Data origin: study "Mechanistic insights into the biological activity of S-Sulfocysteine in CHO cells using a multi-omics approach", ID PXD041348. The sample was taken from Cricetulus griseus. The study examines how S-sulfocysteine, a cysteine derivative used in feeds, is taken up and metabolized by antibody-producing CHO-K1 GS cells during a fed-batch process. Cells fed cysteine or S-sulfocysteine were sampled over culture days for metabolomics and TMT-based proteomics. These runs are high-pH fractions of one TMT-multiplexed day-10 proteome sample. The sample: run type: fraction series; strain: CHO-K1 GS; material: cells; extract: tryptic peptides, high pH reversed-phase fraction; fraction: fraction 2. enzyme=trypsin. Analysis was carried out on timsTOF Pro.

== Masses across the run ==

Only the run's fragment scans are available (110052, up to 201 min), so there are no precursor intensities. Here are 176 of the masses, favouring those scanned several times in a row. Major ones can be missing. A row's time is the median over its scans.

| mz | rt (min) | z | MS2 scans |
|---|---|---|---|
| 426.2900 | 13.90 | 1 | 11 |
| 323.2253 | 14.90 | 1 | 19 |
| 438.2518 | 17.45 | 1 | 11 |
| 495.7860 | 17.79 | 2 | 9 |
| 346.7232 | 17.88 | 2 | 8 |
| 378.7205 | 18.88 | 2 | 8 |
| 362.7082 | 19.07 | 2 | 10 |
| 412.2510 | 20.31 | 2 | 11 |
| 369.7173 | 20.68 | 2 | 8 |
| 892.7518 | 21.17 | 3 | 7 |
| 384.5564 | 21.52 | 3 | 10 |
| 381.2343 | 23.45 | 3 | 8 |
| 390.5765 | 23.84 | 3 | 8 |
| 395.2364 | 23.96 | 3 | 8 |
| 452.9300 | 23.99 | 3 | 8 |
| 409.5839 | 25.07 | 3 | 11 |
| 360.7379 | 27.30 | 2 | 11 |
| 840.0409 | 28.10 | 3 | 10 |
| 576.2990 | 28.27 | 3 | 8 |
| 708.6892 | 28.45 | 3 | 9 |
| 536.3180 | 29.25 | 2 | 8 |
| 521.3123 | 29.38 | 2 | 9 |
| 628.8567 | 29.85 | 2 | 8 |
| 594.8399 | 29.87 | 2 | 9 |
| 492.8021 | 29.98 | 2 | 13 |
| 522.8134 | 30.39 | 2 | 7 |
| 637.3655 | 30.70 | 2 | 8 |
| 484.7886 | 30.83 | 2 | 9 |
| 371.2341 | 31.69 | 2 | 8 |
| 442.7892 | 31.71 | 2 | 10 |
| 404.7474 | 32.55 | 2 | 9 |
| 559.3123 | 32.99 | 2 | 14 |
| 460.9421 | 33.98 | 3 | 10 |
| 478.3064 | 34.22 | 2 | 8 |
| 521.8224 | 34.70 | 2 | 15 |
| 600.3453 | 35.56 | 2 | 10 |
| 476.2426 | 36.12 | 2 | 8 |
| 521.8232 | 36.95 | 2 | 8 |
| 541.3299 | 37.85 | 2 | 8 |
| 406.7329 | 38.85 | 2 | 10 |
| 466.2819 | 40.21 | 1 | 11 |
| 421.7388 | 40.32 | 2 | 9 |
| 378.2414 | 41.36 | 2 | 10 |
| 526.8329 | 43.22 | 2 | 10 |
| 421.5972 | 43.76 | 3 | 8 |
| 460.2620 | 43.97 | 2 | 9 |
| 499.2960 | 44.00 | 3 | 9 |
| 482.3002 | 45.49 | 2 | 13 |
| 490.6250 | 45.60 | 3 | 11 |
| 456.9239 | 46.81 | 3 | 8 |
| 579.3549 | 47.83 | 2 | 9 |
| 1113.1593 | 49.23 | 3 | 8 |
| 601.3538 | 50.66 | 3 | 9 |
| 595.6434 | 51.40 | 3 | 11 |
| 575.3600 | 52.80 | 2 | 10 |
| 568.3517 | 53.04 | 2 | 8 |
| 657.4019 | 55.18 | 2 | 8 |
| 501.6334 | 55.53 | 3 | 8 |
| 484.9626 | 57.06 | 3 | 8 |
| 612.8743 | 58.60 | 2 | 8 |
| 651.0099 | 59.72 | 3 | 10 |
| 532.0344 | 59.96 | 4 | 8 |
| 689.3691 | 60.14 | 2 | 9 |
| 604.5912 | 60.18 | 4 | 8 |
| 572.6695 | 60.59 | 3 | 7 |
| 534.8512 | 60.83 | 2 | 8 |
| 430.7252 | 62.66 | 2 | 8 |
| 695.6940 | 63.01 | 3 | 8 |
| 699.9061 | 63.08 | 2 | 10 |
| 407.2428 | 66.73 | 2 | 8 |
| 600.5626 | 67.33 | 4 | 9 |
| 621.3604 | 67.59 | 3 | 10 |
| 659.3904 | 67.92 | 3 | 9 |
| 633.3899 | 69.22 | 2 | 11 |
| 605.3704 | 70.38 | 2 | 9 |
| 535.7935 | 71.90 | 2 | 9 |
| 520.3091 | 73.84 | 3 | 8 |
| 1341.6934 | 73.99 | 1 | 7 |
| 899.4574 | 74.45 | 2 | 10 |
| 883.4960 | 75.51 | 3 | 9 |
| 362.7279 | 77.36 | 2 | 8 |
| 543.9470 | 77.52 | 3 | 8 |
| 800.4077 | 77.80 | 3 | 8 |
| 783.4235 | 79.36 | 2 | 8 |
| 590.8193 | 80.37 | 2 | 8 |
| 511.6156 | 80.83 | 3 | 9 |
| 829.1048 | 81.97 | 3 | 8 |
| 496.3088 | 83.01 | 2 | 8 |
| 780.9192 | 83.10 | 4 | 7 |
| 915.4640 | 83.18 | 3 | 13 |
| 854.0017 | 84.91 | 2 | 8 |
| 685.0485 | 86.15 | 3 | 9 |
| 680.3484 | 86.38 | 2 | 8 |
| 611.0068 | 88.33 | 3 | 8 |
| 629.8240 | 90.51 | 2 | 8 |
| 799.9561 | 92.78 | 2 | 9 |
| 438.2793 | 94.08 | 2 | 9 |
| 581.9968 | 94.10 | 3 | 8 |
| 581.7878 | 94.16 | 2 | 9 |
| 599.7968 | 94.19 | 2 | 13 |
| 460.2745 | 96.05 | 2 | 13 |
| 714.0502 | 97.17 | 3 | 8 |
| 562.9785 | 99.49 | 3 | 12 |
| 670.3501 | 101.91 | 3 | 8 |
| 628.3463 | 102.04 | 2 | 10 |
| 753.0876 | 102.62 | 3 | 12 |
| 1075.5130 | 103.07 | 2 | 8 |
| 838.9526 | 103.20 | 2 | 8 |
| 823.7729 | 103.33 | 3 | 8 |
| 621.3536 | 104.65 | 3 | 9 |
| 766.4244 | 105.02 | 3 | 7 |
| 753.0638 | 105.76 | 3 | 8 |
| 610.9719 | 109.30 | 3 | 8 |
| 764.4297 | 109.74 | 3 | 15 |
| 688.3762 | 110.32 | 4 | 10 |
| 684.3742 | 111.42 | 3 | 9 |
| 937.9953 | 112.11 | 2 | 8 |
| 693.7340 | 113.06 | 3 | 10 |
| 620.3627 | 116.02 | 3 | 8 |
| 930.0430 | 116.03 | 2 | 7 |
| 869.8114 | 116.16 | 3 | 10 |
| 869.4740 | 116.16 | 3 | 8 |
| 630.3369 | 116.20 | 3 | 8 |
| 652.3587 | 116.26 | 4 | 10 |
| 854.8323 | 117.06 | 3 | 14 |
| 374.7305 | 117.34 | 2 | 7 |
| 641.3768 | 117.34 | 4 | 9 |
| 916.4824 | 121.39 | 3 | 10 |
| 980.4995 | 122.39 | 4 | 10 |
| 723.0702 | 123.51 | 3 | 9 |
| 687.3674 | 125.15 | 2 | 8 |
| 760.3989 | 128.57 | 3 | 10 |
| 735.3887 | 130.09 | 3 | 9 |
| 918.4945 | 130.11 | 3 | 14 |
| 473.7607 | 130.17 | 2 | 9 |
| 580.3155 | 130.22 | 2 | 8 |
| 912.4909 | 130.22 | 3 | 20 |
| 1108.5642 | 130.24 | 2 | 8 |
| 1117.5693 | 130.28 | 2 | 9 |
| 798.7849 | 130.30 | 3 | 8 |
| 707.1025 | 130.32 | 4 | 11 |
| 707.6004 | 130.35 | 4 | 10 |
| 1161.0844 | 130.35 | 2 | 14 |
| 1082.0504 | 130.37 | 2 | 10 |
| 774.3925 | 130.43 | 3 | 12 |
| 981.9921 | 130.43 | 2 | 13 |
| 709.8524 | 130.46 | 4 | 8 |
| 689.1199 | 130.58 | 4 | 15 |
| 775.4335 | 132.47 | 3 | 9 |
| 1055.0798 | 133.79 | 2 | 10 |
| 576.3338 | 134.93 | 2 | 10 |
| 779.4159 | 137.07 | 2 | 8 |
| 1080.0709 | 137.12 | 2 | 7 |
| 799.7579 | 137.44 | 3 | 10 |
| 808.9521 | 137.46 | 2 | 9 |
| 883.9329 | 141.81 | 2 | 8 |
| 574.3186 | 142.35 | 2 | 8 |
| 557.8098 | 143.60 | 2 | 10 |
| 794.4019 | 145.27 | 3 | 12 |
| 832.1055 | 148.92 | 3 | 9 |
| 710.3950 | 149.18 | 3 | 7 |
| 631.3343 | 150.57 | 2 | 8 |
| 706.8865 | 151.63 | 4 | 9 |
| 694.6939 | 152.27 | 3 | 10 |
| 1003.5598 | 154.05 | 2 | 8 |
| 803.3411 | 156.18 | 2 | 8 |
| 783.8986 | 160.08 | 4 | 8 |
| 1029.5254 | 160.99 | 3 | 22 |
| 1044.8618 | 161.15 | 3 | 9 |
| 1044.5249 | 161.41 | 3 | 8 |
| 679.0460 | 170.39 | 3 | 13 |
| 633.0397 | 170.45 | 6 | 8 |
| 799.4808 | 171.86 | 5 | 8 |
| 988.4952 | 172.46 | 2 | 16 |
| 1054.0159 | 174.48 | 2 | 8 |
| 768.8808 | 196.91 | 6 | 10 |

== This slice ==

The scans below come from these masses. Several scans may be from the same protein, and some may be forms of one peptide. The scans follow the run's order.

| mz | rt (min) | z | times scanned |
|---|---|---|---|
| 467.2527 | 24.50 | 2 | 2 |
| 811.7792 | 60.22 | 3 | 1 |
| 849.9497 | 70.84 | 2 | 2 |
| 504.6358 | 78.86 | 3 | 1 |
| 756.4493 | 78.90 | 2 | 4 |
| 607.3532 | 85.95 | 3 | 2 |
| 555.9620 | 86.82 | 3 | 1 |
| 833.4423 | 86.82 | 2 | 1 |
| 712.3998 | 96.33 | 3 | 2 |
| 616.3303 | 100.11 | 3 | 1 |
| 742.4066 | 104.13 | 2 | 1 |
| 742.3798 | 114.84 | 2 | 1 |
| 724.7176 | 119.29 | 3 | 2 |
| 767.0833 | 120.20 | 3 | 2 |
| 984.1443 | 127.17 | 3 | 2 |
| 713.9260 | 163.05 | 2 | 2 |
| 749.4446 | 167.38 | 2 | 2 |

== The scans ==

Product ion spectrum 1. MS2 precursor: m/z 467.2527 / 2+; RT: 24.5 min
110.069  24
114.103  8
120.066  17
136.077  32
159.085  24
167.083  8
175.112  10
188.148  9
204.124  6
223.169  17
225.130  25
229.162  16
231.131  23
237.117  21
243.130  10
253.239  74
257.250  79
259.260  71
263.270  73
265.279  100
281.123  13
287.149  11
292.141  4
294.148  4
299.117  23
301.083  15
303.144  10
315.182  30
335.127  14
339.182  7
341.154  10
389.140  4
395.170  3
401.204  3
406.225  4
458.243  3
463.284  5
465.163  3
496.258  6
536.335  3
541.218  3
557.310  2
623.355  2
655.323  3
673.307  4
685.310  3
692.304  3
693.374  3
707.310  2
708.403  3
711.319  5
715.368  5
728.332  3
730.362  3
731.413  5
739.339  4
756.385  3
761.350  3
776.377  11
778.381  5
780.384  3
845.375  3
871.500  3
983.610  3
Identified fragments: nothing assigned
Plausible peptides: no confident match

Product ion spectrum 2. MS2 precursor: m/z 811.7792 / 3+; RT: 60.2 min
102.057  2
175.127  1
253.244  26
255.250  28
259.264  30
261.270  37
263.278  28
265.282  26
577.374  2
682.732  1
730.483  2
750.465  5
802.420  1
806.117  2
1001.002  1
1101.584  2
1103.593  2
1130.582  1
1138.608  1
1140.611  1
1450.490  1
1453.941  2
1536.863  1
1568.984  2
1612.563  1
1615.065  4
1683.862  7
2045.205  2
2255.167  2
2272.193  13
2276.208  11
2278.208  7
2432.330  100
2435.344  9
Identified fragments:
m/z 750.465: y_4
m/z 1615.065: y_6 +K[TMTpro]K[TMTpro]
m/z 1683.862: b_9
m/z 806.117: p-NH3^3
Plausible peptides:
#1 [Acetyl]-SEESNDDK[TMTpro]K[TMTpro]PTTK[TMTpro], low

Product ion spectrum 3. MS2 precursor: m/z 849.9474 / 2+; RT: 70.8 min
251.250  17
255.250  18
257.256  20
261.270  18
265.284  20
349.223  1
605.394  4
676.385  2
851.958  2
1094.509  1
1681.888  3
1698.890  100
Identified fragments:
m/z 605.394: y_3 +PGK[TMTpro]
m/z 1094.509: b_8
m/z 1698.890: p
Plausible peptides:
#1 [TMTpro]-DSGLGC[Carbamidomethyl]EAPGK[TMTpro], low

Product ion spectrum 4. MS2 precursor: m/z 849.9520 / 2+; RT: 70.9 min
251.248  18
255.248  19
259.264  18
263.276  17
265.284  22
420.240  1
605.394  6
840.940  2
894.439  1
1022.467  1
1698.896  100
Identified fragments:
m/z 605.394: y_3 +PGK[TMTpro]
m/z 420.240: b_1 +[TMTpro]-D
m/z 894.439: b_6
m/z 840.940: p-H2O^2
m/z 1698.896: p
Plausible peptides:
#1 [TMTpro]-DSGLGC[Carbamidomethyl]EAPGK[TMTpro], fairly high

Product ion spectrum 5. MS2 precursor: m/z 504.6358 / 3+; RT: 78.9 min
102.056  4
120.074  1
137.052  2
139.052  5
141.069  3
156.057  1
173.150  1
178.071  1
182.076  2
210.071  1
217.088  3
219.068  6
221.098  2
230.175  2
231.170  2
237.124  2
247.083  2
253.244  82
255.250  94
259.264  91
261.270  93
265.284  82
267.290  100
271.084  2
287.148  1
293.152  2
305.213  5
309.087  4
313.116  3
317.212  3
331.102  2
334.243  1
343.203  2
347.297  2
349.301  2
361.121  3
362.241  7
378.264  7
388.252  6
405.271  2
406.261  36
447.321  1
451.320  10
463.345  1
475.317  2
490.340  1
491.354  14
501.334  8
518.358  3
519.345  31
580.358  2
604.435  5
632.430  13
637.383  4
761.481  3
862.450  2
Identified fragments:
m/z 451.320: y_1 +K[TMTpro]
m/z 580.358: y_2 +E
m/z 637.383: y_3 +G
m/z 406.261: b_1 +[TMTpro]-T
m/z 519.345: b_2 +L
m/z 632.430: b_3 +I
m/z 862.450: y_5-H2O
m/z 501.334: b_2-H2O
m/z 378.264: a_1
m/z 491.354: a_2
m/z 604.435: a_3
m/z 102.056: immonium E
m/z 305.213: cleaved tag
Plausible peptides:
#1 [TMTpro]-TLIENGEK[TMTpro], fairly high

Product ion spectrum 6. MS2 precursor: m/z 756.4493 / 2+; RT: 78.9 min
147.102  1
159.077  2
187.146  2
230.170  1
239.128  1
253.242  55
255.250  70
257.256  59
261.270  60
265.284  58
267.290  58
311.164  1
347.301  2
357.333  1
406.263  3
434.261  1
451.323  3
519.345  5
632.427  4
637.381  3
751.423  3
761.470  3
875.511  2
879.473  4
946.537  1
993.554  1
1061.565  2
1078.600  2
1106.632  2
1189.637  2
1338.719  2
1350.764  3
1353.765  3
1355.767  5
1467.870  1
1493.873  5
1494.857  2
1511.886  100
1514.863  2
The same neutral mass as scan 5, at another charge and at about the same time. Recurring here: scan 5's b_1, b_2, b_3 and y_3.
Identified fragments:
m/z 637.381: y_3 +GEK[TMTpro]
m/z 751.423: y_4 +N
m/z 993.554: y_6 +IE
m/z 1106.632: y_7 +L
m/z 406.263: b_1 +[TMTpro]-T
m/z 519.345: b_2 +L
m/z 632.427: b_3 +I
m/z 761.470: b_4 +E
m/z 875.511: b_5 +N
m/z 1061.565: b_7 +GE
m/z 1511.886: p
Plausible peptides:
#1 [TMTpro]-TLIENGEK[TMTpro], fairly high

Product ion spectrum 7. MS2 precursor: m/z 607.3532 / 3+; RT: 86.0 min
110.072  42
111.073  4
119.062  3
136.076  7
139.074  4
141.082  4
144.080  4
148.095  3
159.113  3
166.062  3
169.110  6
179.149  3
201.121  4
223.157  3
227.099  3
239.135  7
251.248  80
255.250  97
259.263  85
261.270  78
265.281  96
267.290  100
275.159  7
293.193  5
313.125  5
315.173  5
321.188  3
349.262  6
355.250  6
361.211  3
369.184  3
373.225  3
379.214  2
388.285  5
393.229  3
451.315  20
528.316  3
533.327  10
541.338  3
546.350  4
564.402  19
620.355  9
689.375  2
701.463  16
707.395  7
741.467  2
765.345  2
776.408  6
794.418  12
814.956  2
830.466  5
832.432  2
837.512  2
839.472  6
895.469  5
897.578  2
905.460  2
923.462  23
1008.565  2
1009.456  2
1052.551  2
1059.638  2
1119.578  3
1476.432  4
Identified fragments:
m/z 451.315: y_1 +K[TMTpro]
m/z 564.402: y_2 +I
m/z 701.463: y_3 +H
m/z 897.578: y_5 +PV
m/z 533.327: b_2 +[TMTpro]-DL
m/z 620.355: b_3 +S
m/z 707.395: b_4 +S
m/z 794.418: b_5 +S
m/z 923.462: b_6 +E
m/z 1119.578: b_8 +PV
m/z 689.375: b_4-H2O
m/z 776.408: b_5-H2O
m/z 905.460: b_6-H2O
m/z 895.469: a_6
m/z 110.072: immonium H
Plausible peptides:
#1 [TMTpro]-DLSSSEPVHIK[TMTpro], high

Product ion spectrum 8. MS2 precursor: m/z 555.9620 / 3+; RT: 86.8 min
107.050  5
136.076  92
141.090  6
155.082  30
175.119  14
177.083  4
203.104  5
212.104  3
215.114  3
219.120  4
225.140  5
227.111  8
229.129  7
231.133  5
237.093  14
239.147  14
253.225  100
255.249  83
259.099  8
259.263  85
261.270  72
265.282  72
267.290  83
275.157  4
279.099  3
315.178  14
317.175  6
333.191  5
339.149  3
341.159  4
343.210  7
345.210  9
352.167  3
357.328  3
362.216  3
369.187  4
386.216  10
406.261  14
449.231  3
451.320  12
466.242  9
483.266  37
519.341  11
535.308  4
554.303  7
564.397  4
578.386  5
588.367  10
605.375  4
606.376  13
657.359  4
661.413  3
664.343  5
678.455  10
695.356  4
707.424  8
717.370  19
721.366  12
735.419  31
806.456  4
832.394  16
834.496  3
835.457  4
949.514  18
Identified fragments:
m/z 175.119: y_1 +R
m/z 386.216: y_4 +GPG
m/z 483.266: y_5 +P
m/z 554.303: y_6 +A
m/z 717.370: y_7 +Y
m/z 832.394: y_8 +D
m/z 406.261: b_1 +[TMTpro]-T
m/z 519.341: b_2 +L
m/z 606.376: b_3 +S
m/z 735.419: b_4 +E
m/z 949.514: b_6 +VD
m/z 215.114: y_2-NH3
m/z 369.187: y_4-NH3
m/z 588.367: b_3-H2O
m/z 578.386: a_3
m/z 707.424: a_4
m/z 212.104: int GPG
m/z 136.076: immonium Y
Plausible peptides:
#1 [TMTpro]-TLSEVDYAPGPGR, high

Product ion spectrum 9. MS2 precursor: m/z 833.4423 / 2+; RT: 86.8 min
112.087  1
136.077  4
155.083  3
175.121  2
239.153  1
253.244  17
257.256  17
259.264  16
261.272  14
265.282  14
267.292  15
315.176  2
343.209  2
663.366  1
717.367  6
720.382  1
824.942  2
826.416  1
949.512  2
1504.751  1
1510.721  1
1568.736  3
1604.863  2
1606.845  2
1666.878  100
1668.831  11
The same neutral mass as scan 8, at another charge and at about the same time. Shared peaks include scan 8's b_6, y_1 and y_7.
Identified fragments:
m/z 175.121: y_1 +R
m/z 717.367: y_7
m/z 949.512: b_6
m/z 824.942: p-NH3^2
m/z 112.087: immonium R-NH3
m/z 136.077: immonium Y
Plausible peptides:
#1 [TMTpro]-TLSEVDYAPGPGR, low

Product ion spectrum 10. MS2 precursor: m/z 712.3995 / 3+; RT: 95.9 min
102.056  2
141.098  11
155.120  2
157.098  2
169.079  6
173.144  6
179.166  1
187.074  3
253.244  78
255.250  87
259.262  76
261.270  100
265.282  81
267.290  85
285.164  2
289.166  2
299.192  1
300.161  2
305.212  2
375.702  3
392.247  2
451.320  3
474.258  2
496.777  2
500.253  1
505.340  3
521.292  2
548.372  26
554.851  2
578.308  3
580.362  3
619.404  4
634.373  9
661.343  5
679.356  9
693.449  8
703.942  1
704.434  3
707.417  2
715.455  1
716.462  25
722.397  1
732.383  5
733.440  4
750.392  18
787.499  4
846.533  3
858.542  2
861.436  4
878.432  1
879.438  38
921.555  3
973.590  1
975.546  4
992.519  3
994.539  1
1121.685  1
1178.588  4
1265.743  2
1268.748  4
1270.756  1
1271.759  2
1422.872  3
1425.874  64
Identified fragments:
m/z 451.320: y_1 +K[TMTpro]
m/z 548.372: y_2 +P
m/z 619.404: y_3 +A
m/z 716.462: y_4 +P
m/z 787.499: y_5 +A
m/z 858.542: y_6 +A
m/z 392.247: b_1 +[TMTpro]-S
m/z 521.292: b_2 +E
m/z 578.308: b_3 +G
m/z 679.356: b_4 +T
m/z 750.392: b_5 +A
m/z 879.438: b_6 +E
m/z 992.519: b_7 +L
m/z 1178.588: b_9 +EG
m/z 661.343: b_4-H2O
m/z 732.383: b_5-H2O
m/z 861.436: b_6-H2O
m/z 722.397: a_5
m/z 102.056: immonium E
m/z 305.212: cleaved tag
Plausible peptides:
#1 [TMTpro]-SEGTAELEGVAAPAPK[TMTpro], high

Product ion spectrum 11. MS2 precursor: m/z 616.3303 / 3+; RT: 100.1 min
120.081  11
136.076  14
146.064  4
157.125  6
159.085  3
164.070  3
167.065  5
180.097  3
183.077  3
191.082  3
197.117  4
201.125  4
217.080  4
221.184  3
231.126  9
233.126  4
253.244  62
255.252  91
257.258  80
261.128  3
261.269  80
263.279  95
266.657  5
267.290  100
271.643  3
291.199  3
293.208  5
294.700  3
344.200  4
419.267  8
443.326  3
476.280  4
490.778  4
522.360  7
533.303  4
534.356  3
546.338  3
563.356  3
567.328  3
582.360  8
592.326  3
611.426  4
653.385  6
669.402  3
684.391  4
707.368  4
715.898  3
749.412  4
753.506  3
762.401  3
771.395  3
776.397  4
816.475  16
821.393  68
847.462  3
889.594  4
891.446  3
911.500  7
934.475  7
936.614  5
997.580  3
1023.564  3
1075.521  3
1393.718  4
Identified fragments:
m/z 582.360: y_2 +MK[TMTpro]
m/z 653.385: y_3 +A
m/z 816.475: y_4 +Y
m/z 476.280: b_2 +[TMTpro]-NG
m/z 821.393: b_5 +TED
m/z 934.475: b_6 +L
m/z 136.076: immonium Y
Plausible peptides:
#1 [TMTpro]-NGTEDLPYAMK[TMTpro], very low

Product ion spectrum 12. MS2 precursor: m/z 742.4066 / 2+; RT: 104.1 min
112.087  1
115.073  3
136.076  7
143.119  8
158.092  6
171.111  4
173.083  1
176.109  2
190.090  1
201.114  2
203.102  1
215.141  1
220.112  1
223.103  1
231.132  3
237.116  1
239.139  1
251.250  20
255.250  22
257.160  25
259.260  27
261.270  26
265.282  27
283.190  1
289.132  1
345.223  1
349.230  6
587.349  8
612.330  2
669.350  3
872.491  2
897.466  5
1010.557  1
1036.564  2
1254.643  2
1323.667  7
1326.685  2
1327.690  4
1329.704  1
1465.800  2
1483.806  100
Identified fragments:
m/z 345.223: y_3 +AVR
m/z 587.349: y_5 +LE
m/z 872.491: y_8 +GLD
m/z 612.330: b_3 +[TMTpro]-GSY
m/z 669.350: b_4 +G
m/z 897.466: b_6 +LD
m/z 1010.557: b_7 +L
m/z 158.092: y_1-NH3
m/z 257.160: y_2-NH3
m/z 1483.806: p
m/z 112.087: immonium R-NH3
m/z 136.076: immonium Y
Plausible peptides:
#1 [TMTpro]-GSYGLDLEAVR, high

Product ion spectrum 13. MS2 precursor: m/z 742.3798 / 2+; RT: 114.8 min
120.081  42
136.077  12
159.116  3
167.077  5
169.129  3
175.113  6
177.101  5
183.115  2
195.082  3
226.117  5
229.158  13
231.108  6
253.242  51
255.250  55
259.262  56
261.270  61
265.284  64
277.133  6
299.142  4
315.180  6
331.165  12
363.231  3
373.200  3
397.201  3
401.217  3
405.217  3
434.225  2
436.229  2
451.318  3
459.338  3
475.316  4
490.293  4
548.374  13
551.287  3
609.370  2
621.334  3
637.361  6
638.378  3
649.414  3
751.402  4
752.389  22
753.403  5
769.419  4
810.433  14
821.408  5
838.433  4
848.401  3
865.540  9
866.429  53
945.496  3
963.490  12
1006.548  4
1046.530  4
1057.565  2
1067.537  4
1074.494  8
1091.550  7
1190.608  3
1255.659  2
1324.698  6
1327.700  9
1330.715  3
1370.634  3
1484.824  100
Identified fragments:
m/z 490.293: b_2 +[TMTpro]-QG
m/z 637.361: b_3 +F
m/z 752.389: b_4 +D
m/z 866.429: b_5 +N
m/z 963.490: b_6 +P
m/z 1091.550: b_7 +Q
m/z 1190.608: b_8 +V
m/z 609.370: a_3
m/z 838.433: a_5
m/z 120.081: immonium F
Plausible peptides:
#1 [TMTpro]-QGFDNPQVQF, high

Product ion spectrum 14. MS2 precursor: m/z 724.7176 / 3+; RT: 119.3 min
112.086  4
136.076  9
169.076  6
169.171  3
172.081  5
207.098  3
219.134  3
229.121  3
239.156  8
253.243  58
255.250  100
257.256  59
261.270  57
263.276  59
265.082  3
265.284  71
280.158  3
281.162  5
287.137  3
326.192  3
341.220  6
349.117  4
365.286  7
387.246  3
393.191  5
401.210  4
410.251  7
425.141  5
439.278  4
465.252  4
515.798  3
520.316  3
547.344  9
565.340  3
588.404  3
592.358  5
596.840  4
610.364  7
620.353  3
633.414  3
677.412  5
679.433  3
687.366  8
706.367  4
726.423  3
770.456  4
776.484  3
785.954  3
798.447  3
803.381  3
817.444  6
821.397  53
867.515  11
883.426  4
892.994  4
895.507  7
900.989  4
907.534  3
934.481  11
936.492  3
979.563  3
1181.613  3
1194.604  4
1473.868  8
Identified fragments:
m/z 776.484: y_4
m/z 907.534: y_5 +M
m/z 706.367: b_4
m/z 821.397: b_5 +D
m/z 934.481: b_6 +L
m/z 1194.604: b_8 +PY
m/z 229.121: y_2-H2O
m/z 803.381: b_5-H2O
m/z 136.076: immonium Y
Plausible peptides:
#1 [TMTpro]-NGTEDLPYAMK[TMTpro]PID, low

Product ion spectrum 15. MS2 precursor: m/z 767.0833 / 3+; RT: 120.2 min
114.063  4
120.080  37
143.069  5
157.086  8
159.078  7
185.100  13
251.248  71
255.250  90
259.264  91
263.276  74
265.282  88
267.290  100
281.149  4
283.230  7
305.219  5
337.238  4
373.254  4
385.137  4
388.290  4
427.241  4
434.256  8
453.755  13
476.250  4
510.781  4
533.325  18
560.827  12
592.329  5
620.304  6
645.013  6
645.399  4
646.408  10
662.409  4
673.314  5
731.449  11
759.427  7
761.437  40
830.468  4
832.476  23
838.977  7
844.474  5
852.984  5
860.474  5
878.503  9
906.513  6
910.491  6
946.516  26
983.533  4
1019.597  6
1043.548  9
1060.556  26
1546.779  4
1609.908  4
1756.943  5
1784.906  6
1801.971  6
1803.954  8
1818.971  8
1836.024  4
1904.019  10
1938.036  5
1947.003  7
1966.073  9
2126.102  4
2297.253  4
Identified fragments:
m/z 434.256: b_1 +[TMTpro]-E
m/z 533.325: b_2 +V
m/z 646.408: b_3 +L
m/z 761.437: b_4 +D
m/z 832.476: b_5 +A
m/z 946.516: b_6 +N
m/z 1060.556: b_7 +N
m/z 852.984: b_10^2 +PDK[TMTpro]
m/z 1818.971: b_11 +N
m/z 1966.073: b_12 +F
m/z 983.533: b_12^2
m/z 1043.548: b_7-NH3
m/z 844.474: b_10-NH3^2
m/z 1801.971: b_11-NH3
m/z 476.250: int NFLT
m/z 759.427: int NPDK[TMTpro]
m/z 120.080: immonium F
Plausible peptides:
#1 [TMTpro]-EVLDANNPDK[TMTpro]NFLTT, high

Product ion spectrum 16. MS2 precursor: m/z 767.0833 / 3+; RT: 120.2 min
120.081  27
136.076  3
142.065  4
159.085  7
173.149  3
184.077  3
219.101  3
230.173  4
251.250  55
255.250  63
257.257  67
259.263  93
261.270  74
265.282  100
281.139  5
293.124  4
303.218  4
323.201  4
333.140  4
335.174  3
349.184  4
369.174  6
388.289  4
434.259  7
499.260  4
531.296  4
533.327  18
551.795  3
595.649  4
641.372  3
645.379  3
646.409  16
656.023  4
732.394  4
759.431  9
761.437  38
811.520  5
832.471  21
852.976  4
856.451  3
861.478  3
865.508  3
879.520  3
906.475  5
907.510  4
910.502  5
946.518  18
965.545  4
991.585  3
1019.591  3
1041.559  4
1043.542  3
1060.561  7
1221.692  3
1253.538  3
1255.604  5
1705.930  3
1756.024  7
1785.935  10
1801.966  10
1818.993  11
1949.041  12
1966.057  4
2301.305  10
Same precursor as scan 15 and at about the same time. The peaks in common include scan 15's b_3, b_4, b_5, b_6, b_7, b_10^2, b_11 and b_12.
Identified fragments:
m/z 434.259: b_1 +[TMTpro]-E
m/z 533.327: b_2 +V
m/z 646.409: b_3 +L
m/z 761.437: b_4 +D
m/z 832.471: b_5 +A
m/z 946.518: b_6 +N
m/z 1060.561: b_7 +N
m/z 852.976: b_10^2 +PDK[TMTpro]
m/z 1818.993: b_11 +N
m/z 1966.057: b_12 +F
m/z 1221.692: y_8-H2O
m/z 1043.542: b_7-NH3
m/z 1255.604: b_9-NH3
m/z 1801.966: b_11-NH3
m/z 1949.041: b_12-NH3
m/z 759.431: int NPDK[TMTpro]
m/z 1019.591: int PDK[TMTpro]NFL
m/z 120.081: immonium F
Plausible peptides:
#1 [TMTpro]-EVLDANNPDK[TMTpro]NFLTT, high

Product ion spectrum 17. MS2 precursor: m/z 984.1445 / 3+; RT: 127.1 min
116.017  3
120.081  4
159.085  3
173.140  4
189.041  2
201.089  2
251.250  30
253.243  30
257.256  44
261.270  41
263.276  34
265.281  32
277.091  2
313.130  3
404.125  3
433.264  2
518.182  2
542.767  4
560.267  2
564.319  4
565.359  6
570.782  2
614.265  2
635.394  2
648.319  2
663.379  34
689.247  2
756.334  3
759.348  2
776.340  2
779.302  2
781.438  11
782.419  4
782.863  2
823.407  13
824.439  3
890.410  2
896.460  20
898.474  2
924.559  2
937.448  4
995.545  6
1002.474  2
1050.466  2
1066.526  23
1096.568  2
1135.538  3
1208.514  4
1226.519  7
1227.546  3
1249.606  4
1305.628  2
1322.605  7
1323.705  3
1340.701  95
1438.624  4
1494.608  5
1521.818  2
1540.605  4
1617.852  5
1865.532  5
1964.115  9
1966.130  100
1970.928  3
Identified fragments:
m/z 565.359: y_2 +NK[TMTpro]
m/z 781.438: y_4 +SE
m/z 896.460: y_5 +D
m/z 995.545: y_6 +V
m/z 1096.568: y_7 +T
m/z 1340.701: y_9 +PF
m/z 564.319: b_2 +[TMTpro]-C[Carbamidomethyl]V
m/z 663.379: b_3 +V
m/z 823.407: b_4 +C[Carbamidomethyl]
m/z 937.448: b_5 +N
m/z 1226.519: b_7 +EC[Carbamidomethyl]
m/z 1135.538: y_17-H2O^2
m/z 1208.514: b_7-H2O
m/z 1322.605: b_8-NH3
m/z 1494.608: b_10-NH3
m/z 635.394: a_3
m/z 560.267: int PFTVD
m/z 120.081: immonium F
Plausible peptides:
#1 [TMTpro]-C[Carbamidomethyl]VVC[Carbamidomethyl]NEC[Carbamidomethyl]LDGVPFTVDSENK[TMTpro], high

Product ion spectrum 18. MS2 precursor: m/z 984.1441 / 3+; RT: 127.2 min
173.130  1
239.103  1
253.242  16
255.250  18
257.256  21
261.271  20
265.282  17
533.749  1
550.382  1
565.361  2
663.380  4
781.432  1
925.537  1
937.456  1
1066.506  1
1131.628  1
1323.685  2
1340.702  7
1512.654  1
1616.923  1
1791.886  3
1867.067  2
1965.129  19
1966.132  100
Same precursor as scan 17 and at about the same time. Shared peaks include that scan's b_3, b_5, y_2, y_4 and y_9.
Identified fragments:
m/z 565.361: y_2 +NK[TMTpro]
m/z 781.432: y_4 +SE
m/z 1340.702: y_9
m/z 663.380: b_3 +[TMTpro]-C[Carbamidomethyl]VV
m/z 937.456: b_5 +C[Carbamidomethyl]N
m/z 1066.506: b_6 +E
m/z 1323.685: y_9-NH3
Plausible peptides:
#1 [TMTpro]-C[Carbamidomethyl]VVC[Carbamidomethyl]NEC[Carbamidomethyl]LDGVPFTVDSENK[TMTpro], fairly high

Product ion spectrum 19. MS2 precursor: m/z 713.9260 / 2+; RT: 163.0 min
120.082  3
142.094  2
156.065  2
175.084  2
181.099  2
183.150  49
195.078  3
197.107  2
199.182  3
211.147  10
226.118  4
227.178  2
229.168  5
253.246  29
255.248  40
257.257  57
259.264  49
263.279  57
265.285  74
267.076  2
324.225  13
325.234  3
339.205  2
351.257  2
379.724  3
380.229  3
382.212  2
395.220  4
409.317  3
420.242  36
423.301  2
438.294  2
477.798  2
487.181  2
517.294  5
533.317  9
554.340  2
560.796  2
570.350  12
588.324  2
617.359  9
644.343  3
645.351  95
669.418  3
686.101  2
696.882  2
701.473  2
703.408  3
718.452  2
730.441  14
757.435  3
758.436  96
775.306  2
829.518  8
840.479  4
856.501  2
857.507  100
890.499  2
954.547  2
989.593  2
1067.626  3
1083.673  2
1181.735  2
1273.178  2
Identified fragments:
m/z 570.350: y_5
m/z 669.418: y_6 +V
m/z 420.242: b_1 +[TMTpro]-D
m/z 517.294: b_2 +P
m/z 645.351: b_3 +Q
m/z 758.436: b_4 +L
m/z 857.507: b_5 +V
m/z 954.547: b_6 +P
m/z 989.593: y_9-H2O
m/z 840.479: b_5-NH3
m/z 617.359: a_3
m/z 730.441: a_4
m/z 226.118: int PQ
m/z 339.205: int PQL
Plausible peptides:
#1 [TMTpro]-DPQLVPILID, high

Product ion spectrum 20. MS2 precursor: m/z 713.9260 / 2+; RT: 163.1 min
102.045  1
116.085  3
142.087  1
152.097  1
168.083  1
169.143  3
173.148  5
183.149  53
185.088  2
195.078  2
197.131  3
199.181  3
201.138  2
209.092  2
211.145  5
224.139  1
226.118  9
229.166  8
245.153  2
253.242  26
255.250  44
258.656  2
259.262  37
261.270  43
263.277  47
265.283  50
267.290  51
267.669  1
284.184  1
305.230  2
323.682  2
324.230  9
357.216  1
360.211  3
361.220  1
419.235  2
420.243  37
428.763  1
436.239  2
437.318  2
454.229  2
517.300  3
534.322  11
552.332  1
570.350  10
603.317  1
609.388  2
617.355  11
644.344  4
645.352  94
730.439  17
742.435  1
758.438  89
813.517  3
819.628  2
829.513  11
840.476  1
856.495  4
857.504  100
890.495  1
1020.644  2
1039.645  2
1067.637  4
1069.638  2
Same precursor as scan 19 and at about the same time. The peaks in common include that scan's b_1, b_2, b_3, b_4, b_5 and y_5.
Identified fragments:
m/z 360.211: y_3 +LID
m/z 570.350: y_5 +PI
m/z 420.243: b_1 +[TMTpro]-D
m/z 517.300: b_2 +P
m/z 645.352: b_3 +Q
m/z 758.438: b_4 +L
m/z 857.504: b_5 +V
m/z 1067.637: b_7 +PI
m/z 552.332: y_5-H2O
m/z 840.476: b_5-NH3
m/z 617.355: a_3
m/z 730.439: a_4
m/z 829.513: a_5
m/z 1039.645: a_7
m/z 183.149: int PI-CO
m/z 211.145: int PI
m/z 226.118: int PQ
m/z 324.230: int PIL
Plausible peptides:
#1 [TMTpro]-DPQLVPILID, fairly high

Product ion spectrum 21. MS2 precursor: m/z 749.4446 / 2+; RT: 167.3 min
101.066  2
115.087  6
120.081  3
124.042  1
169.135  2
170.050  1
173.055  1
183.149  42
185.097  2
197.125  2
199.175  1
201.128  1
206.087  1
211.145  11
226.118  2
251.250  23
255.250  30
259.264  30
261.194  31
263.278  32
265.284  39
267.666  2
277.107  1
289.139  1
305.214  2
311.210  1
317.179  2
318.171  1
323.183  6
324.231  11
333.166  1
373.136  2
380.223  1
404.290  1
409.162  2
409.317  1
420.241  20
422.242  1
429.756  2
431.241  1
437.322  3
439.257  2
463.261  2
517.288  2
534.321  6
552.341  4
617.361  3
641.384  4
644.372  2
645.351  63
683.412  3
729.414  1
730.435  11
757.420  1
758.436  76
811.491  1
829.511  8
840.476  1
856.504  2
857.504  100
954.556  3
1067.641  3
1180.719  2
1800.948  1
Against scan 19, this peptide measures about 71.04 Da heavier. Recurring here: scan 19's b_1, b_2, b_3, b_4, b_5 and b_6. Shifted by that mass: scan 19's y_5 to 641.384 (y_6 here).
Identified fragments:
m/z 641.384: y_6
m/z 420.241: b_1 +[TMTpro]-D
m/z 517.288: b_2 +P
m/z 645.351: b_3 +Q
m/z 758.436: b_4 +L
m/z 857.504: b_5 +V
m/z 954.556: b_6 +P
m/z 1067.641: b_7 +I
m/z 1180.719: b_8 +L
m/z 840.476: b_5-NH3
m/z 617.361: a_3
m/z 829.511: a_5
m/z 183.149: int PI-CO
m/z 211.145: int PI
m/z 226.118: int PQ
m/z 552.341: int PILID
m/z 305.214: cleaved tag
Plausible peptides:
#1 [TMTpro]-DPQLVPILIDA, high

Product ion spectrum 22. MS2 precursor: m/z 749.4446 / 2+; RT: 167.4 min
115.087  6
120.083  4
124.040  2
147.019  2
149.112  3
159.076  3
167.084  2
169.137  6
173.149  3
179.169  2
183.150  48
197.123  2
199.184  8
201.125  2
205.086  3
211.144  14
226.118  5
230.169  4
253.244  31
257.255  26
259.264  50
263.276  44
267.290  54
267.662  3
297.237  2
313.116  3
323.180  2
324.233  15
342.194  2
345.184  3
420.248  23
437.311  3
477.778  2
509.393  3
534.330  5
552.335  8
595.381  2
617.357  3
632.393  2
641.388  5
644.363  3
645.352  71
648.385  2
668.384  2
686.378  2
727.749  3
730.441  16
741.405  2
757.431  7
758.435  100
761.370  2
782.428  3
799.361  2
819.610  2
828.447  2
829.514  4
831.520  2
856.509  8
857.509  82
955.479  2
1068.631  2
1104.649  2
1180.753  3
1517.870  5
The same precursor as scan 21 and at about the same time. Recurring here: scan 21's b_1, b_3, b_4, b_5 and y_6.
Identified fragments:
m/z 205.086: y_2 +DA
m/z 641.388: y_6
m/z 420.248: b_1 +[TMTpro]-D
m/z 645.352: b_3 +PQ
m/z 758.435: b_4 +L
m/z 857.509: b_5 +V
m/z 741.405: b_4-NH3
m/z 617.357: a_3
m/z 730.441: a_4
m/z 829.514: a_5
m/z 437.311: int PILI
Plausible peptides:
#1 [TMTpro]-DPQLVPILIDA, fairly high

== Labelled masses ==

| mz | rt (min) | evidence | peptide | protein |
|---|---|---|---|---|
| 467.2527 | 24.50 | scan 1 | unlabelled | - |
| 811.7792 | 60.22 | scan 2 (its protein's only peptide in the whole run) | [Acetyl]-SEESNDDK[TMTpro]K[TMTpro]PTTK[TMTpro] (uncertain) | Clp1, if the peptide is right (rests on one peptide) |
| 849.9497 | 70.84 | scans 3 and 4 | [TMTpro]-DSGLGC[Carbamidomethyl]EAPGK[TMTpro] | LIM domain-containing protein 1 (A0A061I149) |
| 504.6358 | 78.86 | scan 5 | [TMTpro]-TLIENGEK[TMTpro] | Nup62 |
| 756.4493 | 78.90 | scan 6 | [TMTpro]-TLIENGEK[TMTpro] | Nup62 |
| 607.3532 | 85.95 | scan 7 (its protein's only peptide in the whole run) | [TMTpro]-DLSSSEPVHIK[TMTpro] | NOC3L (rests on one peptide) |
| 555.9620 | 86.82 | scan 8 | [TMTpro]-TLSEVDYAPGPGR | Inppl1 |
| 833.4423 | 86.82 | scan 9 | [TMTpro]-TLSEVDYAPGPGR (uncertain) | Inppl1, if the peptide is right |
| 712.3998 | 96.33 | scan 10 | [TMTpro]-SEGTAELEGVAAPAPK[TMTpro] | Inppl1 |
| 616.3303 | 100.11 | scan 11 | [TMTpro]-NGTEDLPYAMK[TMTpro] (only a guess) | Nsdhl, if the peptide is right |
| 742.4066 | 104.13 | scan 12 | [TMTpro]-GSYGLDLEAVR | Inppl1 |
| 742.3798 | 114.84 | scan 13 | [TMTpro]-QGFDNPQVQF | Nsdhl |
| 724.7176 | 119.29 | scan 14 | [TMTpro]-NGTEDLPYAMK[TMTpro]PID (uncertain) | Nsdhl, if the peptide is right |
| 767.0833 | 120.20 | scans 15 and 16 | [TMTpro]-EVLDANNPDK[TMTpro]NFLTT | Nsdhl |
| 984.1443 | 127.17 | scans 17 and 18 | [TMTpro]-C[Carbamidomethyl]VVC[Carbamidomethyl]NEC[Carbamidomethyl]LDGVPFTVDSENK[TMTpro] | LIM domain-containing protein 1 (A0A061I149) |
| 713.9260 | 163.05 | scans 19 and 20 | [TMTpro]-DPQLVPILID | Nsdhl |
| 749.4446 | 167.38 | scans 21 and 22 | [TMTpro]-DPQLVPILIDA | Nsdhl |

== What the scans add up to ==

- Scans 4, 17 and 18: 2 peptides of LIM domain-containing protein 1 (H671_4g13220, A0A061I149). These scans cover residues 306-316 and 554-573 of its 1241 residues. Scan 3 may belong here too.
- Scans 8, 10 and 12: 3 peptides of Phosphatidylinositol 3,4,5-trisphosphate 5-phosphatase 2 (Inppl1, A0A061IIA1). These scans cover residues 184-194, 960-975 and 1126-1138 of its 1253 residues. Scan 9 may belong here too.
- Scans 13, 15, 16, 19, 20, 21 and 22: 4 peptides of Sterol-4-alpha-carboxylate 3-dehydrogenase, decarboxylating (Nsdhl, A0A8C2M9Y1). These scans cover residues 56-65, 167-181 and 193-203 of its 358 residues. Scans 11 and 14 may belong here too.